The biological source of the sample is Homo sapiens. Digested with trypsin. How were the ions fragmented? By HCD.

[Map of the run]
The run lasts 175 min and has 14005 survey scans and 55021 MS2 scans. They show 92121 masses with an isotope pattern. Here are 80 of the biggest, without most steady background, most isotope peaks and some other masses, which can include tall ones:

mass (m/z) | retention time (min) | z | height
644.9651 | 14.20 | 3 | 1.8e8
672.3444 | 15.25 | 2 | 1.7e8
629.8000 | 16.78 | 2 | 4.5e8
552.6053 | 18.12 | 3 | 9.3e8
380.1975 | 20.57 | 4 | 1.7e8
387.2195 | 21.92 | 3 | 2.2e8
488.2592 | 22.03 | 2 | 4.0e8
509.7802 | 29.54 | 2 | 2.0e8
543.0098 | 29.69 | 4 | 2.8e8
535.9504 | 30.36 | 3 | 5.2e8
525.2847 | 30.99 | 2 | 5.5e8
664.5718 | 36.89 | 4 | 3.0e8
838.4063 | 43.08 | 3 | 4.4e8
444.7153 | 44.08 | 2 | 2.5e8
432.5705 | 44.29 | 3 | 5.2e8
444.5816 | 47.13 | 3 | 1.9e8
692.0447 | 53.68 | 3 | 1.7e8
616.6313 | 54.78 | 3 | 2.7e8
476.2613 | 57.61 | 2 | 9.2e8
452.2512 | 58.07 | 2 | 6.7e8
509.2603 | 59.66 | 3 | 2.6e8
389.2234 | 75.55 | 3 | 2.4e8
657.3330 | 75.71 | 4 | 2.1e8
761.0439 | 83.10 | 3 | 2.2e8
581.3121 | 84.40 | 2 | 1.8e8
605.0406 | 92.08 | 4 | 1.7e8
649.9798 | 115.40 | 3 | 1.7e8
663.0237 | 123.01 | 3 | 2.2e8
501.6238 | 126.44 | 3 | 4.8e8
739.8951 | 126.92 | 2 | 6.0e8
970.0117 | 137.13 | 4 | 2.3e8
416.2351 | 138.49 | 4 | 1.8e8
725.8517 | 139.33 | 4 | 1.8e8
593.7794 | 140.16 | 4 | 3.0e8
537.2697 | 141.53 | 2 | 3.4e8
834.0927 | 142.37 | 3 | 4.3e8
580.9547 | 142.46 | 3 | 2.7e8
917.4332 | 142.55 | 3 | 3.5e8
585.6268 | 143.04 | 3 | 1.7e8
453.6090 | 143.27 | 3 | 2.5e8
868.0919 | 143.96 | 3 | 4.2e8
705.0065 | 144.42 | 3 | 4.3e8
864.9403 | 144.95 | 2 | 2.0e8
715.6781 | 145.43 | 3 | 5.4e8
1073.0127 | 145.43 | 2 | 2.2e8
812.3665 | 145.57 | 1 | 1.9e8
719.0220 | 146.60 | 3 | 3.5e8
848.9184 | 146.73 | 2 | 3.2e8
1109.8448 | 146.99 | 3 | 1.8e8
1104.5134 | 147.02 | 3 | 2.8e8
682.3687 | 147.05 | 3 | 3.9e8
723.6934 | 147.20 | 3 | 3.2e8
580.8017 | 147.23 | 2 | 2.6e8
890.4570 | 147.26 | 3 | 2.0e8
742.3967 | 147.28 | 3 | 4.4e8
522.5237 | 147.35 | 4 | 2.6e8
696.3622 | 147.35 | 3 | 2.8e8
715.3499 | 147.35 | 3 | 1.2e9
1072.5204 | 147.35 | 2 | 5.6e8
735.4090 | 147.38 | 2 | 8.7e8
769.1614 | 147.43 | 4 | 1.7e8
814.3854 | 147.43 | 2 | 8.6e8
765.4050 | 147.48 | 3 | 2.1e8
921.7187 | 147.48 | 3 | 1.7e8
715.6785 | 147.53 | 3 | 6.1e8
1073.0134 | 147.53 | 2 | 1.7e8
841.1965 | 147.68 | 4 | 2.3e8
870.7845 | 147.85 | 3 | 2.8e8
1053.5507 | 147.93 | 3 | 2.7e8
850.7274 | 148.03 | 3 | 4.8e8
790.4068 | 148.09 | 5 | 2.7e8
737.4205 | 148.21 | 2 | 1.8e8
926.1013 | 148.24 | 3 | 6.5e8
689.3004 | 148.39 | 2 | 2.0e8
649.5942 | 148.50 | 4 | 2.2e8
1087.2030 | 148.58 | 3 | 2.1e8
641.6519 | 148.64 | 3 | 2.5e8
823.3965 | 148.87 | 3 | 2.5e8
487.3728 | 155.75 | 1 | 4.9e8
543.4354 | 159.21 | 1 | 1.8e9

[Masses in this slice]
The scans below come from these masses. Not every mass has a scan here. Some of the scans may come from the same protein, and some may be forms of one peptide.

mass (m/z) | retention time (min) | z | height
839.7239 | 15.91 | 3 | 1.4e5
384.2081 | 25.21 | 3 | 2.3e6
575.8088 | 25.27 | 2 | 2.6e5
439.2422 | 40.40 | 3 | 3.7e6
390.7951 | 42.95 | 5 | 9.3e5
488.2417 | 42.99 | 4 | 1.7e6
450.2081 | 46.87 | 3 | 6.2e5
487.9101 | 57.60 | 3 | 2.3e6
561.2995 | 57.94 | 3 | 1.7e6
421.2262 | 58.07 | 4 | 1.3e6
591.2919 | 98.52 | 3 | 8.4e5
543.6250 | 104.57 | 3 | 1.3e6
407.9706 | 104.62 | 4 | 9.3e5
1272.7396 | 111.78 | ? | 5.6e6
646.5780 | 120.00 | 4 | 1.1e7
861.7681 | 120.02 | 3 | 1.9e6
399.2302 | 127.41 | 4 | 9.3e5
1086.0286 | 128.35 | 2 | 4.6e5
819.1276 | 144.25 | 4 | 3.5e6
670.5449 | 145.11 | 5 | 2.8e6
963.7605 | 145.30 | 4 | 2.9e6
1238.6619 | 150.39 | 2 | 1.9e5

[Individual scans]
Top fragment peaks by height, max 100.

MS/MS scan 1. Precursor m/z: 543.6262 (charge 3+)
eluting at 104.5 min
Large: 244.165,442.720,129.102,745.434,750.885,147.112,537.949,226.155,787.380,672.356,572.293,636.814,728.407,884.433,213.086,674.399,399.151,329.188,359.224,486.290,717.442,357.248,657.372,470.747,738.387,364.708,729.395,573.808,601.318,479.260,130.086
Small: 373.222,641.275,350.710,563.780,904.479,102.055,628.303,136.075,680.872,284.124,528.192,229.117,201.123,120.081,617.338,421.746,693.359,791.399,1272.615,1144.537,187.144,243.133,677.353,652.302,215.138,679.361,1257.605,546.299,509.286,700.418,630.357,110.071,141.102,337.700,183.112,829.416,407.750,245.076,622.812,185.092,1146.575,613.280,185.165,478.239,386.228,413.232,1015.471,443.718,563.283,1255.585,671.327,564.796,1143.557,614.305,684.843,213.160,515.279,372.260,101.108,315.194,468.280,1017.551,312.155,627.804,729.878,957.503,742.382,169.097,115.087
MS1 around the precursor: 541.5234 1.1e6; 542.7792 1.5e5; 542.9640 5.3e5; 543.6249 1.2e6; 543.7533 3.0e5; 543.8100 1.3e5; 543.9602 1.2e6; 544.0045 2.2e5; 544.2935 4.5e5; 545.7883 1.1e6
Ion assignments: 147.11: y1+ +K; 244.17: y2+ +P; 357.25: y3+ +L; 486.29: y4+ +E; 601.32: y5+ +D; 672.36: y6+ +A; 787.38: y7+ +D; 884.43: y8+ +P; 442.72: y8++; 478.24: y9++ +A; 677.35: y12++ +RLE; 750.89: y13++ +F; 674.40: b5+; 337.70: b5++; 745.43: b6+ +A; 373.22: b6++; 421.75: b7++ +P; 479.26: b8++ +D; 572.29: b10++ +AD; 1272.62: b11+ +E; 636.81: b11++; 693.36: b12++ +L; 129.10: y1-H2O+; 130.09: y1-NH3+; 226.16: y2-H2O+; 468.28: y4-H2O+; 657.37: b5-NH3+; 329.19: b5-NH3++; 728.41: b6-NH3+; 364.71: b6-NH3++; 413.23: b7-NH3++; 470.75: b8-NH3++; 563.28: b10-H2O++; 563.78: b10-NH3++; 1255.59: b11-NH3+; 627.80: b11-H2O++; 628.30: b11-NH3++; 684.84: b12-NH3++; 101.11: a1+; 717.44: a6+; 537.95: precursor-NH3+++; 141.10: internal-AP-CO; 169.10: internal-AP; 185.09: internal-PD-CO; 213.09: internal-PD; 215.14: internal-LE-CO; 243.13: internal-LE; 245.08: internal-DE; 284.12: internal-APD; 399.15: internal-PDAD; 528.19: internal-PDADE; 546.30: internal-FRLE; 641.28: internal-PDADEL; 102.06: E immonium; 120.08: F immonium
Peptide matches:
1. KFRLEAPDADELPK	confident

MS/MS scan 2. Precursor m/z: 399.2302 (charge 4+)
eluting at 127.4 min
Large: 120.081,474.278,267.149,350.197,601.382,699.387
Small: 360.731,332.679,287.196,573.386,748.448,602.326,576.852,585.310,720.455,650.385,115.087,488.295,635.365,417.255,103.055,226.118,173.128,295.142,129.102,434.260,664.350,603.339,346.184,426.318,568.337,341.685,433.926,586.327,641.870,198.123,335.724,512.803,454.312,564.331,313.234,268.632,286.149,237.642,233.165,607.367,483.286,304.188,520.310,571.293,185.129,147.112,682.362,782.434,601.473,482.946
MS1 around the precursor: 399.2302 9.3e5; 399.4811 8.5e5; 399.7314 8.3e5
Ion assignments: 147.11: y1+ +K; 417.26: y4+ +GRG; 474.28: y5+ +G; 237.64: y5++; 699.39: y7+ +PQ; 350.20: y7++; 520.31: y10++ +RAI; 576.85: y11++ +I; 650.39: y12++ +F; 433.93: y12+++; 482.95: y13+++ +F; 295.14: b2+ +FF; 782.43: b6+; 129.10: y1-H2O+; 585.31: y6-NH3+; 682.36: y7-NH3+; 341.69: y7-NH3++; 568.34: y11-NH3++; 641.87: y12-NH3++; 267.15: a2+; 185.13: internal-AI; 198.12: internal-PQ-CO; 226.12: internal-PQ; 454.31: internal-IRAI; 488.30: internal-FIRA; 564.33: internal-FFIR; 120.08: F immonium; 434.26: y12+++ 13C
Peptide matches:
1. FFFIRAIPQGGRGK	confident

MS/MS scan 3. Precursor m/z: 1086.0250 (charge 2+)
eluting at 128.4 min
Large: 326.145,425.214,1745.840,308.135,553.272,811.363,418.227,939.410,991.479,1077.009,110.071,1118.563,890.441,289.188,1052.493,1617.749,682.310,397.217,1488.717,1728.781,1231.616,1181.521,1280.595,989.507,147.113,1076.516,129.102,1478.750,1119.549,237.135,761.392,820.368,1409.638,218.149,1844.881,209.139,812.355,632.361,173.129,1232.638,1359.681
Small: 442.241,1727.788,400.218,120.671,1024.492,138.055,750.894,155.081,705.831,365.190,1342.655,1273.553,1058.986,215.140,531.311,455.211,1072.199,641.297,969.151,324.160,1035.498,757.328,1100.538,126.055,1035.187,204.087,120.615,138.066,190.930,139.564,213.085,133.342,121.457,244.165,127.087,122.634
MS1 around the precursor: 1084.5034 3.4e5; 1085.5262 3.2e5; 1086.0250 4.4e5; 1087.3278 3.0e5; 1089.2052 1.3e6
Ion assignments: -
Peptide matches: none found

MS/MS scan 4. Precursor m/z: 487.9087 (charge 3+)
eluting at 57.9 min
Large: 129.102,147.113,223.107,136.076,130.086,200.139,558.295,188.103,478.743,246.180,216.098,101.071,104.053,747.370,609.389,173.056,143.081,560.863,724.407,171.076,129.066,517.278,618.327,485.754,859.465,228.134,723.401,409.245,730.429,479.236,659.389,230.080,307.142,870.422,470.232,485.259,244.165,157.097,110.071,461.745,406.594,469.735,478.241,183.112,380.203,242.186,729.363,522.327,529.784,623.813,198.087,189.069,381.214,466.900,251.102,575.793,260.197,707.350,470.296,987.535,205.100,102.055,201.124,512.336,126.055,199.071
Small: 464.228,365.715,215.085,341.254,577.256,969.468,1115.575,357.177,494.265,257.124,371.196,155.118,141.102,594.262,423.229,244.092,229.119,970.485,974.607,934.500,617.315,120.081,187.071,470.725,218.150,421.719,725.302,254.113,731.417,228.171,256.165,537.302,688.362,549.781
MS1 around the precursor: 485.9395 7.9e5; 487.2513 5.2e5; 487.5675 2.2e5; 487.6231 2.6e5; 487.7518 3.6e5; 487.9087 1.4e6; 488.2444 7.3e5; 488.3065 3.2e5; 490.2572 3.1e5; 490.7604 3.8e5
Ion assignments: 147.11: y1+ +K; 246.18: y2+ +V; 409.25: y3+ +Y; 522.33: y4+ +I; 659.39: y5+ +H; 730.43: y6+ +A; 365.72: y6++; 859.47: y7+ +E; 987.54: y8+ +Q; 494.27: y8++; 529.78: y9++ +A; 1115.58: y10+ +G; 558.30: y10++; 623.81: y11++ +M; 216.10: b2+ +NT; 129.10: y1-H2O+; 130.09: y1-NH3+; 228.17: y2-H2O+; 421.72: y7-NH3++; 485.26: y8-H2O++; 485.75: y8-NH3++; 549.78: y10-NH3++; 198.09: b2-H2O+; 199.07: b2-NH3+; 188.10: a2+; 257.12: internal-GAQ; 101.07: Q immonium; 102.06: E immonium; 104.05: M immonium; 110.07: H immonium; 136.08: Y immonium
Peptide matches:
1. NTMGAQEAHIYVK	confident

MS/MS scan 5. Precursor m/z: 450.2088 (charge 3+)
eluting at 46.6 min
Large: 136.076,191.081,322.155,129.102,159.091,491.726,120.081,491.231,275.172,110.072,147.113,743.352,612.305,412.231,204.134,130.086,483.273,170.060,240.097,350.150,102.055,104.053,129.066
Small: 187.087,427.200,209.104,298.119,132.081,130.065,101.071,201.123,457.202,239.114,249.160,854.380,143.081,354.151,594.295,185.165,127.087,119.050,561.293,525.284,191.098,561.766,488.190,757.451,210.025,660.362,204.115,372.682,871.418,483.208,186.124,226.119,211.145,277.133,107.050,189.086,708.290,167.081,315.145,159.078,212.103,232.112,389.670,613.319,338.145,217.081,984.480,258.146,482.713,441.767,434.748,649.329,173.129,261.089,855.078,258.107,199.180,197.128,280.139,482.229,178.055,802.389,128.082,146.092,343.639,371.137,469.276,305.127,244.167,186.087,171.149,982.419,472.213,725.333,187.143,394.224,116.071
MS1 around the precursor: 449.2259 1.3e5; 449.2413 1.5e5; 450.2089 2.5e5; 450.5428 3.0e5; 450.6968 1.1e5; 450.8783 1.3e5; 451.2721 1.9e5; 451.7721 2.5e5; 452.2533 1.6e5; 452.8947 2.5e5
Ion assignments: 147.11: y1+ +K; 204.13: y2+ +G; 275.17: y3+ +A; 412.23: y4+ +H; 483.27: y5+ +A; 612.31: y6+ +E; 743.35: y7+ +M; 871.42: y8+ +Q; 350.15: b2+ +YW; 129.10: y1-H2O+; 130.09: y1-NH3+; 186.12: y2-H2O+; 258.15: y3-NH3+; 394.22: y4-H2O+; 594.30: y6-H2O+; 725.33: y7-H2O+; 854.38: y8-NH3+; 427.20: y8-H2O++; 491.23: y9-H2O++; 491.73: y9-NH3++; 322.16: a2+; 129.07: internal-AG; 209.10: internal-AH; 261.09: internal-ME; 280.14: internal-AHA; 315.15: internal-WQ; 338.15: internal-EAH; 101.07: Q immonium; 102.06: E immonium; 104.05: M immonium; 110.07: H immonium; 136.08: Y immonium; 159.09: W immonium
Peptide matches:
1. YWQQMEAHAGK	confident

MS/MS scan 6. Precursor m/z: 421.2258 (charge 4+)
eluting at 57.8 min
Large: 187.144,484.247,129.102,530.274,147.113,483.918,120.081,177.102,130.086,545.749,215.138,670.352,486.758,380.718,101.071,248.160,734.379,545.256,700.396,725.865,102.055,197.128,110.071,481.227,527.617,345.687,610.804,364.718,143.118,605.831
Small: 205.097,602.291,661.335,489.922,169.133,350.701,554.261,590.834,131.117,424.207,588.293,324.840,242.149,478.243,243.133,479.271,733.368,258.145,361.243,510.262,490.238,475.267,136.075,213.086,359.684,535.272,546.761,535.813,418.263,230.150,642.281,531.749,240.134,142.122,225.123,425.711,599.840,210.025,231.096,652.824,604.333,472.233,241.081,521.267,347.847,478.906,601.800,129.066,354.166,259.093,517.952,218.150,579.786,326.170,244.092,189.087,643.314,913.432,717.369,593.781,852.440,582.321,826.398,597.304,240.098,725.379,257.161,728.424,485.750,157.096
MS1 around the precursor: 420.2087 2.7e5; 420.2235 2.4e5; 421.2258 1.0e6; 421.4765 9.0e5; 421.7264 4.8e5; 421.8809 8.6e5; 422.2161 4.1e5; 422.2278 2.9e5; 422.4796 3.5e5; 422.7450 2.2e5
Ion assignments: 147.11: y1+ +K; 248.16: y2+ +T; 361.24: y3+ +I; 604.33: y5+ +NE; 733.37: y6+ +E; 605.83: y10++; 670.35: y11++ +E; 734.38: y12++ +Q; 489.92: y12+++; 527.62: y13+++ +L; 215.14: b2+ +TL; 472.23: b4+ +QE; 475.27: b8++; 661.34: b11++ +ENE; 129.10: y1-H2O+; 130.09: y1-NH3+; 230.15: y2-H2O+; 725.38: y12-H2O++; 725.87: y12-NH3++; 197.13: b2-H2O+; 326.17: b3-NH3+; 588.29: b10-NH3++; 187.14: a2+; 101.07: Q immonium; 102.06: E immonium; 110.07: H immonium
Peptide matches:
1. TLQELRAHENEITK	confident

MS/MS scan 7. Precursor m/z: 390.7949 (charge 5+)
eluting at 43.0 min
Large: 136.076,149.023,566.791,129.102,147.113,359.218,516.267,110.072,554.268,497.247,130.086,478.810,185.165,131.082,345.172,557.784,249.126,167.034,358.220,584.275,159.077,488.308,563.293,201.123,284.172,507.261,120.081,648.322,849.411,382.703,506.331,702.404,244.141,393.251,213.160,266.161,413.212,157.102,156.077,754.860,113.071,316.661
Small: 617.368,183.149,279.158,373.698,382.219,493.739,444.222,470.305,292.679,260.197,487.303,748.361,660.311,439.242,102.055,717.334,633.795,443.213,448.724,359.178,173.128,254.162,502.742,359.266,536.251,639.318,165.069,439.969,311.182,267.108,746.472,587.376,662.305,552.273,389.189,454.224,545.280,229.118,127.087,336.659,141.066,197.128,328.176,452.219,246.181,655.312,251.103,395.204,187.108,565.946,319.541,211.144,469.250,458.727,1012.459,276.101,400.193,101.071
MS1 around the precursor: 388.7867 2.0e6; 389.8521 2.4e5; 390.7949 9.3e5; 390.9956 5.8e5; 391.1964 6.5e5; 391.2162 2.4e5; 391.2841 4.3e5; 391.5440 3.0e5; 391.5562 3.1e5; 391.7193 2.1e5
Ion assignments: 147.11: y1+ +K; 284.17: y2+ +H; 413.21: y3+ +E; 516.27: y8++; 566.79: y9++ +T; 648.32: y10++ +Y; 159.08: b2+ +TG; 655.31: b7+; 129.10: y1-H2O+; 130.09: y1-NH3+; 266.16: y2-H2O+; 507.26: y8-H2O++; 557.78: y9-H2O++; 639.32: y10-H2O++; 141.07: b2-H2O+; 395.20: b4-NH3+; 131.08: a2+; 311.18: internal-GPR; 382.22: internal-GPRA; 400.19: internal-RAGD; 497.25: internal-PRAGD; 660.31: internal-PRAGDY; 102.06: E immonium; 110.07: H immonium; 136.08: Y immonium
Peptide matches:
1. TGPRAGDYTYREGLEHK	probable

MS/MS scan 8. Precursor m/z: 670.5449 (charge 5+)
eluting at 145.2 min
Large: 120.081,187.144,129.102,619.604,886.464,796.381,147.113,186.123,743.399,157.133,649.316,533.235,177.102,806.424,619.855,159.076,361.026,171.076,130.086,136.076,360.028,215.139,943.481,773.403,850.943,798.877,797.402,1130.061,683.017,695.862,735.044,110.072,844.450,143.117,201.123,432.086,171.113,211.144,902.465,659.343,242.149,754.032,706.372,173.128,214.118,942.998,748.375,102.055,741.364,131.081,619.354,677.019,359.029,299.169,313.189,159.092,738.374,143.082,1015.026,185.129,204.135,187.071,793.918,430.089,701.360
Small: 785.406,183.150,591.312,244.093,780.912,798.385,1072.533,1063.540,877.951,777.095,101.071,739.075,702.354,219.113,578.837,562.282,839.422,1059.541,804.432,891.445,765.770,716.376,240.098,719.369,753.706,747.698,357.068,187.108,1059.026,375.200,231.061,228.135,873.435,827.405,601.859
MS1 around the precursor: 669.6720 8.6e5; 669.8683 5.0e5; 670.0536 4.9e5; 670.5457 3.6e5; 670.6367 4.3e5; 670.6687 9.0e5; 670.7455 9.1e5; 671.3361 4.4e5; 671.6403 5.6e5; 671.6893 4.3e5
Ion assignments: 147.11: y1+ +K; 131.08: y2++ +N; 375.20: y3+ +N; 743.40: y12++; 793.92: y13++ +T; 850.94: y14++ +N; 886.46: y15++ +A; 591.31: y15+++; 943.00: y16++ +L; 1015.03: y18++ +GS; 677.02: y18+++; 1072.53: y19++ +N[+0.9840]; 1130.06: y20++ +D; 753.71: y20+++; 839.42: y23+++ +SAV; 171.11: b2+ +LG; 719.37: b7+; 129.10: y1-H2O+; 130.09: y1-NH3+; 785.41: y13-NH3++; 877.95: y15-NH3++; 1063.54: y19-H2O++; 701.36: b7-H2O+; 702.35: b7-NH3+; 902.47: b9-NH3+; 143.12: a2+; 299.17: internal-LAN; 102.06: E immonium; 110.07: H immonium; 120.08: F immonium
Peptide matches:
1. LGLSFNSISAVDN[+0.9840]GSLANTPHLRELHLDNNK as its M+1 isotope	probable

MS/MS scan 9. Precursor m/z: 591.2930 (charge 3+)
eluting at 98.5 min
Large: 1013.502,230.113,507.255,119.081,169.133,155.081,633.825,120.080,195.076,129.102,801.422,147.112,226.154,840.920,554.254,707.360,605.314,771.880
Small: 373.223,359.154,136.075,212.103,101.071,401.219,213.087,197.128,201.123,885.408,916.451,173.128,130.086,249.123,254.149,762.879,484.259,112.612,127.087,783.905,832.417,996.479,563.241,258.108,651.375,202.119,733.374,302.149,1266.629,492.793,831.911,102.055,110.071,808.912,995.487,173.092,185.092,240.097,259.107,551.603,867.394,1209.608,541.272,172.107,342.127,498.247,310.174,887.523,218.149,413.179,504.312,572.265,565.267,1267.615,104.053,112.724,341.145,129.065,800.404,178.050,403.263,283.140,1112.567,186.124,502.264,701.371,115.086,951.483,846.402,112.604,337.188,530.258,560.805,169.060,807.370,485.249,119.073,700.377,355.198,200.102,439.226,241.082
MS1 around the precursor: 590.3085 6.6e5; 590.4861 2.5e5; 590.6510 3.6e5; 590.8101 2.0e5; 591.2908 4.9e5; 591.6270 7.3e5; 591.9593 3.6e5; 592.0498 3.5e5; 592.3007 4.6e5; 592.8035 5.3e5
Ion assignments: 147.11: y1+ +K; 310.17: y2+ +Y; 700.38: y5+ +ARY; 801.42: y6+ +T; 401.22: y6++; 916.45: y7+ +D; 1013.50: y8+ +P; 507.26: y8++; 1112.57: y9+ +V; 605.31: y10++ +P; 633.83: y11++ +G; 707.36: y12++ +F; 771.88: y13++ +E; 230.11: b2+ +TQ; 359.15: b3+ +E; 563.24: b5+ +FG; 129.10: y1-H2O+; 130.09: y1-NH3+; 995.49: y8-H2O+; 996.48: y8-NH3+; 498.25: y8-H2O++; 762.88: y13-H2O++; 212.10: b2-H2O+; 213.09: b2-NH3+; 341.15: b3-H2O+; 342.13: b3-NH3+; 202.12: a2+; 127.09: internal-GP-CO; 155.08: internal-GP; 169.13: internal-PV-CO; 173.09: internal-TA; 197.13: internal-PV; 240.10: internal-QE-H2O; 254.15: internal-GPV; 258.11: internal-QE; 302.15: internal-FGP; 541.27: internal-PDTAR; 101.07: Q immonium; 102.06: E immonium; 120.08: F immonium; 136.08: Y immonium
Peptide matches:
1. TQEFGPVPDTARYYK	confident

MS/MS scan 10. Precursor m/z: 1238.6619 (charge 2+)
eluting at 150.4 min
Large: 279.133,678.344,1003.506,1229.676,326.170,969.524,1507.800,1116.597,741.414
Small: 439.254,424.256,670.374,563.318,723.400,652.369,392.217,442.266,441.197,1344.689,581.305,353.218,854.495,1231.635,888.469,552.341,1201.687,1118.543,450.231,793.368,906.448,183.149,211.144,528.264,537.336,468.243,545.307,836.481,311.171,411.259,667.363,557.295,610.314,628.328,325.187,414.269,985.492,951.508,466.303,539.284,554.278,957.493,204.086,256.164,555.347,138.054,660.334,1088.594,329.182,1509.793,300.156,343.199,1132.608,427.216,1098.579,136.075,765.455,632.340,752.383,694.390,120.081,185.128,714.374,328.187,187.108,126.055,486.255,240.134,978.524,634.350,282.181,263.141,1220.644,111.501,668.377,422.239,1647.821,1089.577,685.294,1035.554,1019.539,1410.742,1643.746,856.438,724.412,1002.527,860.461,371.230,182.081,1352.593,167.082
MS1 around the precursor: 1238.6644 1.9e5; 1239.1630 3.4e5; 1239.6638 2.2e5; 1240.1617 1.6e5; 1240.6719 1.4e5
Ion assignments: 182.08: y1+ +Y; 279.13: y2+ +P; 392.22: y3+ +L; 1410.74: y13+; 1507.80: y14+ +P; 185.13: b2+ +LA; 256.16: b3+ +A; 343.20: b4+ +S; 442.27: b5+ +V; 555.35: b6+ +L; 670.37: b7+ +D; 741.41: b8+ +A; 854.50: b9+ +L; 969.52: b10+ +D; 1220.64: b13+ +PPG; 325.19: b4-H2O+; 424.26: b5-H2O+; 537.34: b6-H2O+; 652.37: b7-H2O+; 723.40: b8-H2O+; 836.48: b9-H2O+; 951.51: b10-H2O+; 414.27: a5+; 183.15: internal-PL-CO; 187.11: internal-SV; 211.14: internal-PL; 300.16: internal-LDA; 326.17: internal-LDP; 328.19: internal-VLD; 329.18: internal-AASV; 371.23: internal-ASVL; 427.22: internal-PTLD; 439.25: internal-LDPL; 441.20: internal-DPLD; 450.23: internal-PPGPT; 552.34: internal-PLDLL; 563.32: internal-PPGPTL; 136.08: Y immonium
Peptide matches:
1. LAASVLDALDPPGPTLDPLDLLPY	confident

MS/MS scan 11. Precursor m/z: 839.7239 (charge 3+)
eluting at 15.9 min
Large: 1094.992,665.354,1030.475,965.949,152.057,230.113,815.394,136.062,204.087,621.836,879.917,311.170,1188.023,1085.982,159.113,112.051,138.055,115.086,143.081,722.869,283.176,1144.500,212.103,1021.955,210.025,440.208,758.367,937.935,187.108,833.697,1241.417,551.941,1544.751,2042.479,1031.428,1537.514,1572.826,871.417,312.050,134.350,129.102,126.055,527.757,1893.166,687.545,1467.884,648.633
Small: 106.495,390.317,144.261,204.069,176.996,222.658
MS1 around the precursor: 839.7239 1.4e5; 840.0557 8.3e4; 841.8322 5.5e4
Ion assignments: 621.84: y12++; 665.35: y13++ +S; 722.87: y14++ +D; 815.39: y16++ +GQ; 879.92: y17++ +E; 965.95: y19++ +GD; 1030.48: y20++ +E; 1094.99: y21++ +E; 143.08: b2+ +AA; 230.11: b3+ +S; 129.10: y1-H2O+; 871.42: y17-NH3++; 1021.96: y20-NH3++; 1085.98: y21-H2O++; 212.10: b3-H2O+; 311.17: b4-H2O+; 440.21: b5-H2O+; 115.09: a2+; 159.11: internal-SV-CO; 187.11: internal-SV
Peptide matches:
1. AASVEEGDEGQDSPGGQSRGATRQK	probable

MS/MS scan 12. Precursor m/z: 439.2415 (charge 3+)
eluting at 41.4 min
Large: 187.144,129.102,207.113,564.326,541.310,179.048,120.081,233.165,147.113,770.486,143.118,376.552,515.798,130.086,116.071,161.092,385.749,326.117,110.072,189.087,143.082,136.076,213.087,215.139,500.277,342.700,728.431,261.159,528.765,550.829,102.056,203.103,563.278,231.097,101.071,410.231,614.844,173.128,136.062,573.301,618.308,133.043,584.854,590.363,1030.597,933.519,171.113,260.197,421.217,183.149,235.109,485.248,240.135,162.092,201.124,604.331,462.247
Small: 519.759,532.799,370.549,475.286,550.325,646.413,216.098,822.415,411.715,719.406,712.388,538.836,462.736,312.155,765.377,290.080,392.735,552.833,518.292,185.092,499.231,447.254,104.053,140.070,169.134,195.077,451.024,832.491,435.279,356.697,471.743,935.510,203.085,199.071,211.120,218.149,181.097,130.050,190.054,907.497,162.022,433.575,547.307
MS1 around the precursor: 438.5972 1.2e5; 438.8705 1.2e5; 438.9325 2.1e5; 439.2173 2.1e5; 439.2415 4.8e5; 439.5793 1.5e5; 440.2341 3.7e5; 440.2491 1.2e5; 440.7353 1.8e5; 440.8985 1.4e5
Ion assignments: 147.11: y1+ +K; 260.20: y2+ +L; 475.29: y4+ +TN; 604.33: y5+ +E; 541.31: y9++; 614.84: y10++ +F; 410.23: y10+++; 235.11: b2+ +SF; 462.25: b4+ +AR; 712.39: b6+ +IH; 356.70: b6++; 421.22: b7++ +E; 471.74: b8++ +T; 528.77: b9++ +N; 129.10: y1-H2O+; 130.09: y1-NH3+; 532.80: y9-NH3++; 462.74: b8-H2O++; 519.76: b9-H2O++; 207.11: a2+; 102.06: E immonium; 110.07: H immonium; 120.08: F immonium
Peptide matches:
1. SFARIHETNLK	confident

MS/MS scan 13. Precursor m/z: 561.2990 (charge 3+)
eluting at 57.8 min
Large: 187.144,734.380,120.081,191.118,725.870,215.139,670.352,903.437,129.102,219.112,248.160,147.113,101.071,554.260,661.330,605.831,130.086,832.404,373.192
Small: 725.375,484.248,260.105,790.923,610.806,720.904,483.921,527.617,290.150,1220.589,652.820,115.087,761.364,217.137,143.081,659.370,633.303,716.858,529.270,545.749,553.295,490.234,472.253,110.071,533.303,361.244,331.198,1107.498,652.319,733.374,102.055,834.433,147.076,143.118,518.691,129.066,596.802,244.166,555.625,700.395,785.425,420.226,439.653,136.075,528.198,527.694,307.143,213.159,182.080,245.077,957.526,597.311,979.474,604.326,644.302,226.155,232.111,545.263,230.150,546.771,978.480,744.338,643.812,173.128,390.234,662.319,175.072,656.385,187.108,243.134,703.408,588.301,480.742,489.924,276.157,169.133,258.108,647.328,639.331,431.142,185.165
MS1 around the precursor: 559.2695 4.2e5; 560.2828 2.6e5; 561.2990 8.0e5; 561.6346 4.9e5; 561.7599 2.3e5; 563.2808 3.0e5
The same neutral mass as scan 6, in a different charge state and at about the same time. Shared peaks include scan 6's y3+, y5+, y6+, y10++, y11++, y12++, y12+++ and y13+++.
Ion assignments: 147.11: y1+ +K; 248.16: y2+ +T; 361.24: y3+ +I; 604.33: y5+ +NE; 733.37: y6+ +E; 605.83: y10++; 670.35: y11++ +E; 734.38: y12++ +Q; 489.92: y12+++; 790.92: y13++ +L; 527.62: y13+++; 215.14: b2+ +TL; 596.80: b10++; 661.33: b11++ +E; 129.10: y1-H2O+; 130.09: y1-NH3+; 230.15: y2-H2O+; 597.31: y10-NH3++; 725.38: y12-H2O++; 725.87: y12-NH3++; 652.32: b11-H2O++; 652.82: b11-NH3++; 187.14: a2+; 555.63: precursor-NH3+++; 243.13: internal-EL; 258.11: internal-QE; 101.07: Q immonium; 102.06: E immonium; 110.07: H immonium
Peptide matches:
1. TLQELRAHENEITK	confident
Another precursor seems to contribute: AFAAQEDLEK, charge 2, m/z 561.27; its peaks: 219.11: b2+; 276.16: y2+; 290.15: b3+; 761.36: y6+; 832.40: y7+; 903.44: y8+

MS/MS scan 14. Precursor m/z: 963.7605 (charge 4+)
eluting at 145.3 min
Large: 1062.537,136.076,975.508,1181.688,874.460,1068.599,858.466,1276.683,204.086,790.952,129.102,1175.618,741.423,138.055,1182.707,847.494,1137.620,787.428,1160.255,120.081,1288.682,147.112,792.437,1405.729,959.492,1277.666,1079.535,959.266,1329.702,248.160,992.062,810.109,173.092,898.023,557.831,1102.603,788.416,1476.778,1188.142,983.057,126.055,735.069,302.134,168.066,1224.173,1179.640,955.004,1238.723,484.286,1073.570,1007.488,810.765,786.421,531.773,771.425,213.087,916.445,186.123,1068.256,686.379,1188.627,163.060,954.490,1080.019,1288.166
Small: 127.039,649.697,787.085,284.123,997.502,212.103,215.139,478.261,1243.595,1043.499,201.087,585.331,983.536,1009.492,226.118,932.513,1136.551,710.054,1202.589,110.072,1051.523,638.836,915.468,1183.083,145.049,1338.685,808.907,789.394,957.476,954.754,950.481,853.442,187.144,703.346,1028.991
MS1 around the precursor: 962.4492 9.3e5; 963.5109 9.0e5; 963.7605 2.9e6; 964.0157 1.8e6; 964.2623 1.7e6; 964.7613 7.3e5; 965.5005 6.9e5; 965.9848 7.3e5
Ion assignments: -
Peptide matches: not identified

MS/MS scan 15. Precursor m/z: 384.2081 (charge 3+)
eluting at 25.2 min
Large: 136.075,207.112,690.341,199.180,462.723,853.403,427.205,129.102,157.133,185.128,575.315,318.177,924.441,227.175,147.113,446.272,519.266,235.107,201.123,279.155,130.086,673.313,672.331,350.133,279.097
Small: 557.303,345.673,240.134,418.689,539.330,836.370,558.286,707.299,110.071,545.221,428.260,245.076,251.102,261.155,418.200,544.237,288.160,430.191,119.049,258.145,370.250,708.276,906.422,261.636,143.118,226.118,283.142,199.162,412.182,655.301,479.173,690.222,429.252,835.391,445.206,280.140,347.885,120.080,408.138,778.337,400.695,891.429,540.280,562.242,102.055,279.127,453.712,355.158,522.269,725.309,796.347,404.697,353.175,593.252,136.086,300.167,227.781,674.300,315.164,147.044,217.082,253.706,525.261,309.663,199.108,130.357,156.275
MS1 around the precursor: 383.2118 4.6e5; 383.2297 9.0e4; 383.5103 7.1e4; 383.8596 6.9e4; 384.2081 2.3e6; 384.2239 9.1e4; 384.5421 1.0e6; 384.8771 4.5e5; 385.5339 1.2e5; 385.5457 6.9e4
Ion assignments: 147.11: y1+ +K; 261.16: y2+ +N; 318.18: y3+ +G; 446.27: y4+ +K; 575.32: y5+ +E; 288.16: y5++; 690.34: y6+ +D; 345.67: y6++; 853.40: y7+ +Y; 427.21: y7++; 924.44: y8+ +A; 462.72: y8++; 519.27: y9++ +L; 227.18: b2+ +IL; 129.10: y1-H2O+; 130.09: y1-NH3+; 300.17: y3-H2O+; 428.26: y4-H2O+; 557.30: y5-H2O+; 279.16: y5-H2O++; 672.33: y6-H2O+; 673.31: y6-NH3+; 835.39: y7-H2O+; 836.37: y7-NH3+; 418.20: y7-H2O++; 418.69: y7-NH3++; 906.42: y8-H2O+; 558.29: b5-H2O+; 199.18: a2+; 157.13: internal-LA-CO; 185.13: internal-LA; 207.11: internal-AY-CO; 217.08: internal-DE-CO; 235.11: internal-AY; 240.13: internal-EK-H2O; 245.08: internal-DE; 251.10: internal-YD-CO; 258.15: internal-EK; 279.10: internal-YD; 315.16: internal-EKG; 350.13: internal-AYD; 408.14: internal-YDE; 430.19: internal-DEKG; 479.17: internal-AYDE; 102.06: E immonium; 136.08: Y immonium
Peptide matches:
1. ILAYDEKGNK	confident

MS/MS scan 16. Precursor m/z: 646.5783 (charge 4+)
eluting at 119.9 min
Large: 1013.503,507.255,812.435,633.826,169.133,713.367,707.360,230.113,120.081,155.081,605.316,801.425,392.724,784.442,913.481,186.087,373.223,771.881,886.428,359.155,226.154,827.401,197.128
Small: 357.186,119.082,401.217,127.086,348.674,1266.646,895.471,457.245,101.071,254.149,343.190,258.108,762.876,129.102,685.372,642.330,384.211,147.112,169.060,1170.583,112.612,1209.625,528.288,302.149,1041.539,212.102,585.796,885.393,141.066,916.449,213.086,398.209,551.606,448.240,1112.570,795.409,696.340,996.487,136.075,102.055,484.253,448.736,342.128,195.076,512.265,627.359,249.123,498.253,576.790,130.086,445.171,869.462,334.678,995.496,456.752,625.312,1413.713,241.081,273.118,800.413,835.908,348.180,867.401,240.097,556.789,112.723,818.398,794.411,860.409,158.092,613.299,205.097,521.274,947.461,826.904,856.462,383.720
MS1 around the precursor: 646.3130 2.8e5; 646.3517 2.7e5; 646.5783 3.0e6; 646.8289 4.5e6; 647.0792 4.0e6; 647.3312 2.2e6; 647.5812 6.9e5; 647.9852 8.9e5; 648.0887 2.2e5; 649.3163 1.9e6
Relative to scan 9, this peptide measures about 811.43 Da heavier. The peaks in common include scan 9's y7+, y8+, y8++, y9+, y10++, y11++, y12++ and y13++. Shifted by that mass: that scan's b2+ to 1041.54 (b10+ here), b3+ to 1170.58 (b11+ here).
Ion assignments: 147.11: y1+ +K; 801.43: y6+; 401.22: y6++; 916.45: y7+ +D; 1013.50: y8+ +P; 507.26: y8++; 1112.57: y9+ +V; 556.79: y9++; 1209.63: y10+ +P; 605.32: y10++; 1266.65: y11+ +G; 633.83: y11++; 1413.71: y12+ +F; 707.36: y12++; 771.88: y13++ +E; 835.91: y14++ +Q; 886.43: y15++ +T; 186.09: b2+ +AN; 273.12: b3+ +S; 528.29: b5+ +VR; 642.33: b6+ +N; 713.37: b7+ +A; 357.19: b7++; 812.44: b8+ +V; 913.48: b9+ +T; 457.25: b9++; 1041.54: b10+ +Q; 521.27: b10++; 1170.58: b11+ +E; 585.80: b11++; 129.10: y1-H2O+; 130.09: y1-NH3+; 995.50: y8-H2O+; 498.25: y8-H2O++; 762.88: y13-H2O++; 826.90: y14-H2O++; 827.40: y14-NH3++; 169.06: b2-NH3+; 696.34: b7-NH3+; 348.18: b7-H2O++; 348.67: b7-NH3++; 795.41: b8-NH3+; 398.21: b8-NH3++; 895.47: b9-H2O+; 448.24: b9-H2O++; 448.74: b9-NH3++; 512.27: b10-H2O++; 576.79: b11-H2O++; 158.09: a2+; 685.37: a7+; 784.44: a8+; 127.09: internal-GP-CO; 155.08: internal-GP; 169.13: internal-PV-CO; 197.13: internal-PV; 205.10: internal-FG; 212.10: internal-TQ-H2O; 213.09: internal-PD; 230.11: internal-TQ; 240.10: internal-QE-H2O; 254.15: internal-GPV; 258.11: internal-QE; 302.15: internal-FGP; 359.16: internal-TQE; 101.07: Q immonium; 102.06: E immonium; 120.08: F immonium; 136.08: Y immonium
Peptide matches:
1. ANSVRNAVTQEFGPVPDTARYYK	confident

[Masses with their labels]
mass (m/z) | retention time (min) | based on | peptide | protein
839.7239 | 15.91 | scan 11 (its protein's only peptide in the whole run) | AASVEEGDEGQDSPGGQSRGATRQK | PLCH2 (rests on one peptide)
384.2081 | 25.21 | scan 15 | ILAYDEKGNK | DPP6
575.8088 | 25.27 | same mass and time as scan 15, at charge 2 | ILAYDEKGNK | DPP6
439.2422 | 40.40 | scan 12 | SFARIHETNLK | ACO2
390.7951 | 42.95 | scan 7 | TGPRAGDYTYREGLEHK | ZC3H7B
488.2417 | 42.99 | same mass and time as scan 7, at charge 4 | TGPRAGDYTYREGLEHK | ZC3H7B
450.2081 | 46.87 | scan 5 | YWQQMEAHAGK | ZC3H7B
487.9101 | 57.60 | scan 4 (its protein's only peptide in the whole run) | NTMGAQEAHIYVK | OPALIN (rests on one peptide)
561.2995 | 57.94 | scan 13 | TLQELRAHENEITK | DCN
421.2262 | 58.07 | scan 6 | TLQELRAHENEITK | DCN
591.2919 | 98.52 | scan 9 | TQEFGPVPDTARYYK | ACO2
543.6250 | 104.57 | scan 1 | KFRLEAPDADELPK | ACO2
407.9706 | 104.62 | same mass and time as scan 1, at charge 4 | KFRLEAPDADELPK | ACO2
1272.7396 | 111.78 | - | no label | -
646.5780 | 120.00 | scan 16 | ANSVRNAVTQEFGPVPDTARYYK | ACO2
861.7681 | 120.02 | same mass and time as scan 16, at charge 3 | ANSVRNAVTQEFGPVPDTARYYK | ACO2
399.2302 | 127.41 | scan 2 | FFFIRAIPQGGRGK | DPP6
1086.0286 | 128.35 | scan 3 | no label | -
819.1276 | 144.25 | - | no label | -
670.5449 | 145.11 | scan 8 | LGLSFNSISAVDN[+0.9840]GSLANTPHLRELHLDNNK as its M+1 isotope | DCN
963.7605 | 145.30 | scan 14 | no label | -
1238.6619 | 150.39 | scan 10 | LAASVLDALDPPGPTLDPLDLLPY | ZC3H7B

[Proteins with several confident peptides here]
- Scans 1, 9, 12 and 16: 4 peptides of Aconitate hydratase, mitochondrial (ACO2, Q99798). These scans cover residues 521-534, 629-651 and 690-700 of its 780 residues.
- Scans 2 and 15: 2 peptides of A-type potassium channel modulatory protein DPP6 (DPP6, P42658). These scans cover residues 446-459 and 490-499 of its 865 residues.
- Scans 5, 7 and 10: 3 peptides of Zinc finger CCCH domain-containing protein 7B (ZC3H7B, Q9UGR2). These scans cover residues 331-354, 432-448 and 663-673 of its 977 residues.
- Scans 6, 8 and 13: 2 peptides of Decorin (DCN, P07585). These scans cover residues 151-164 and 250-280 of its 359 residues.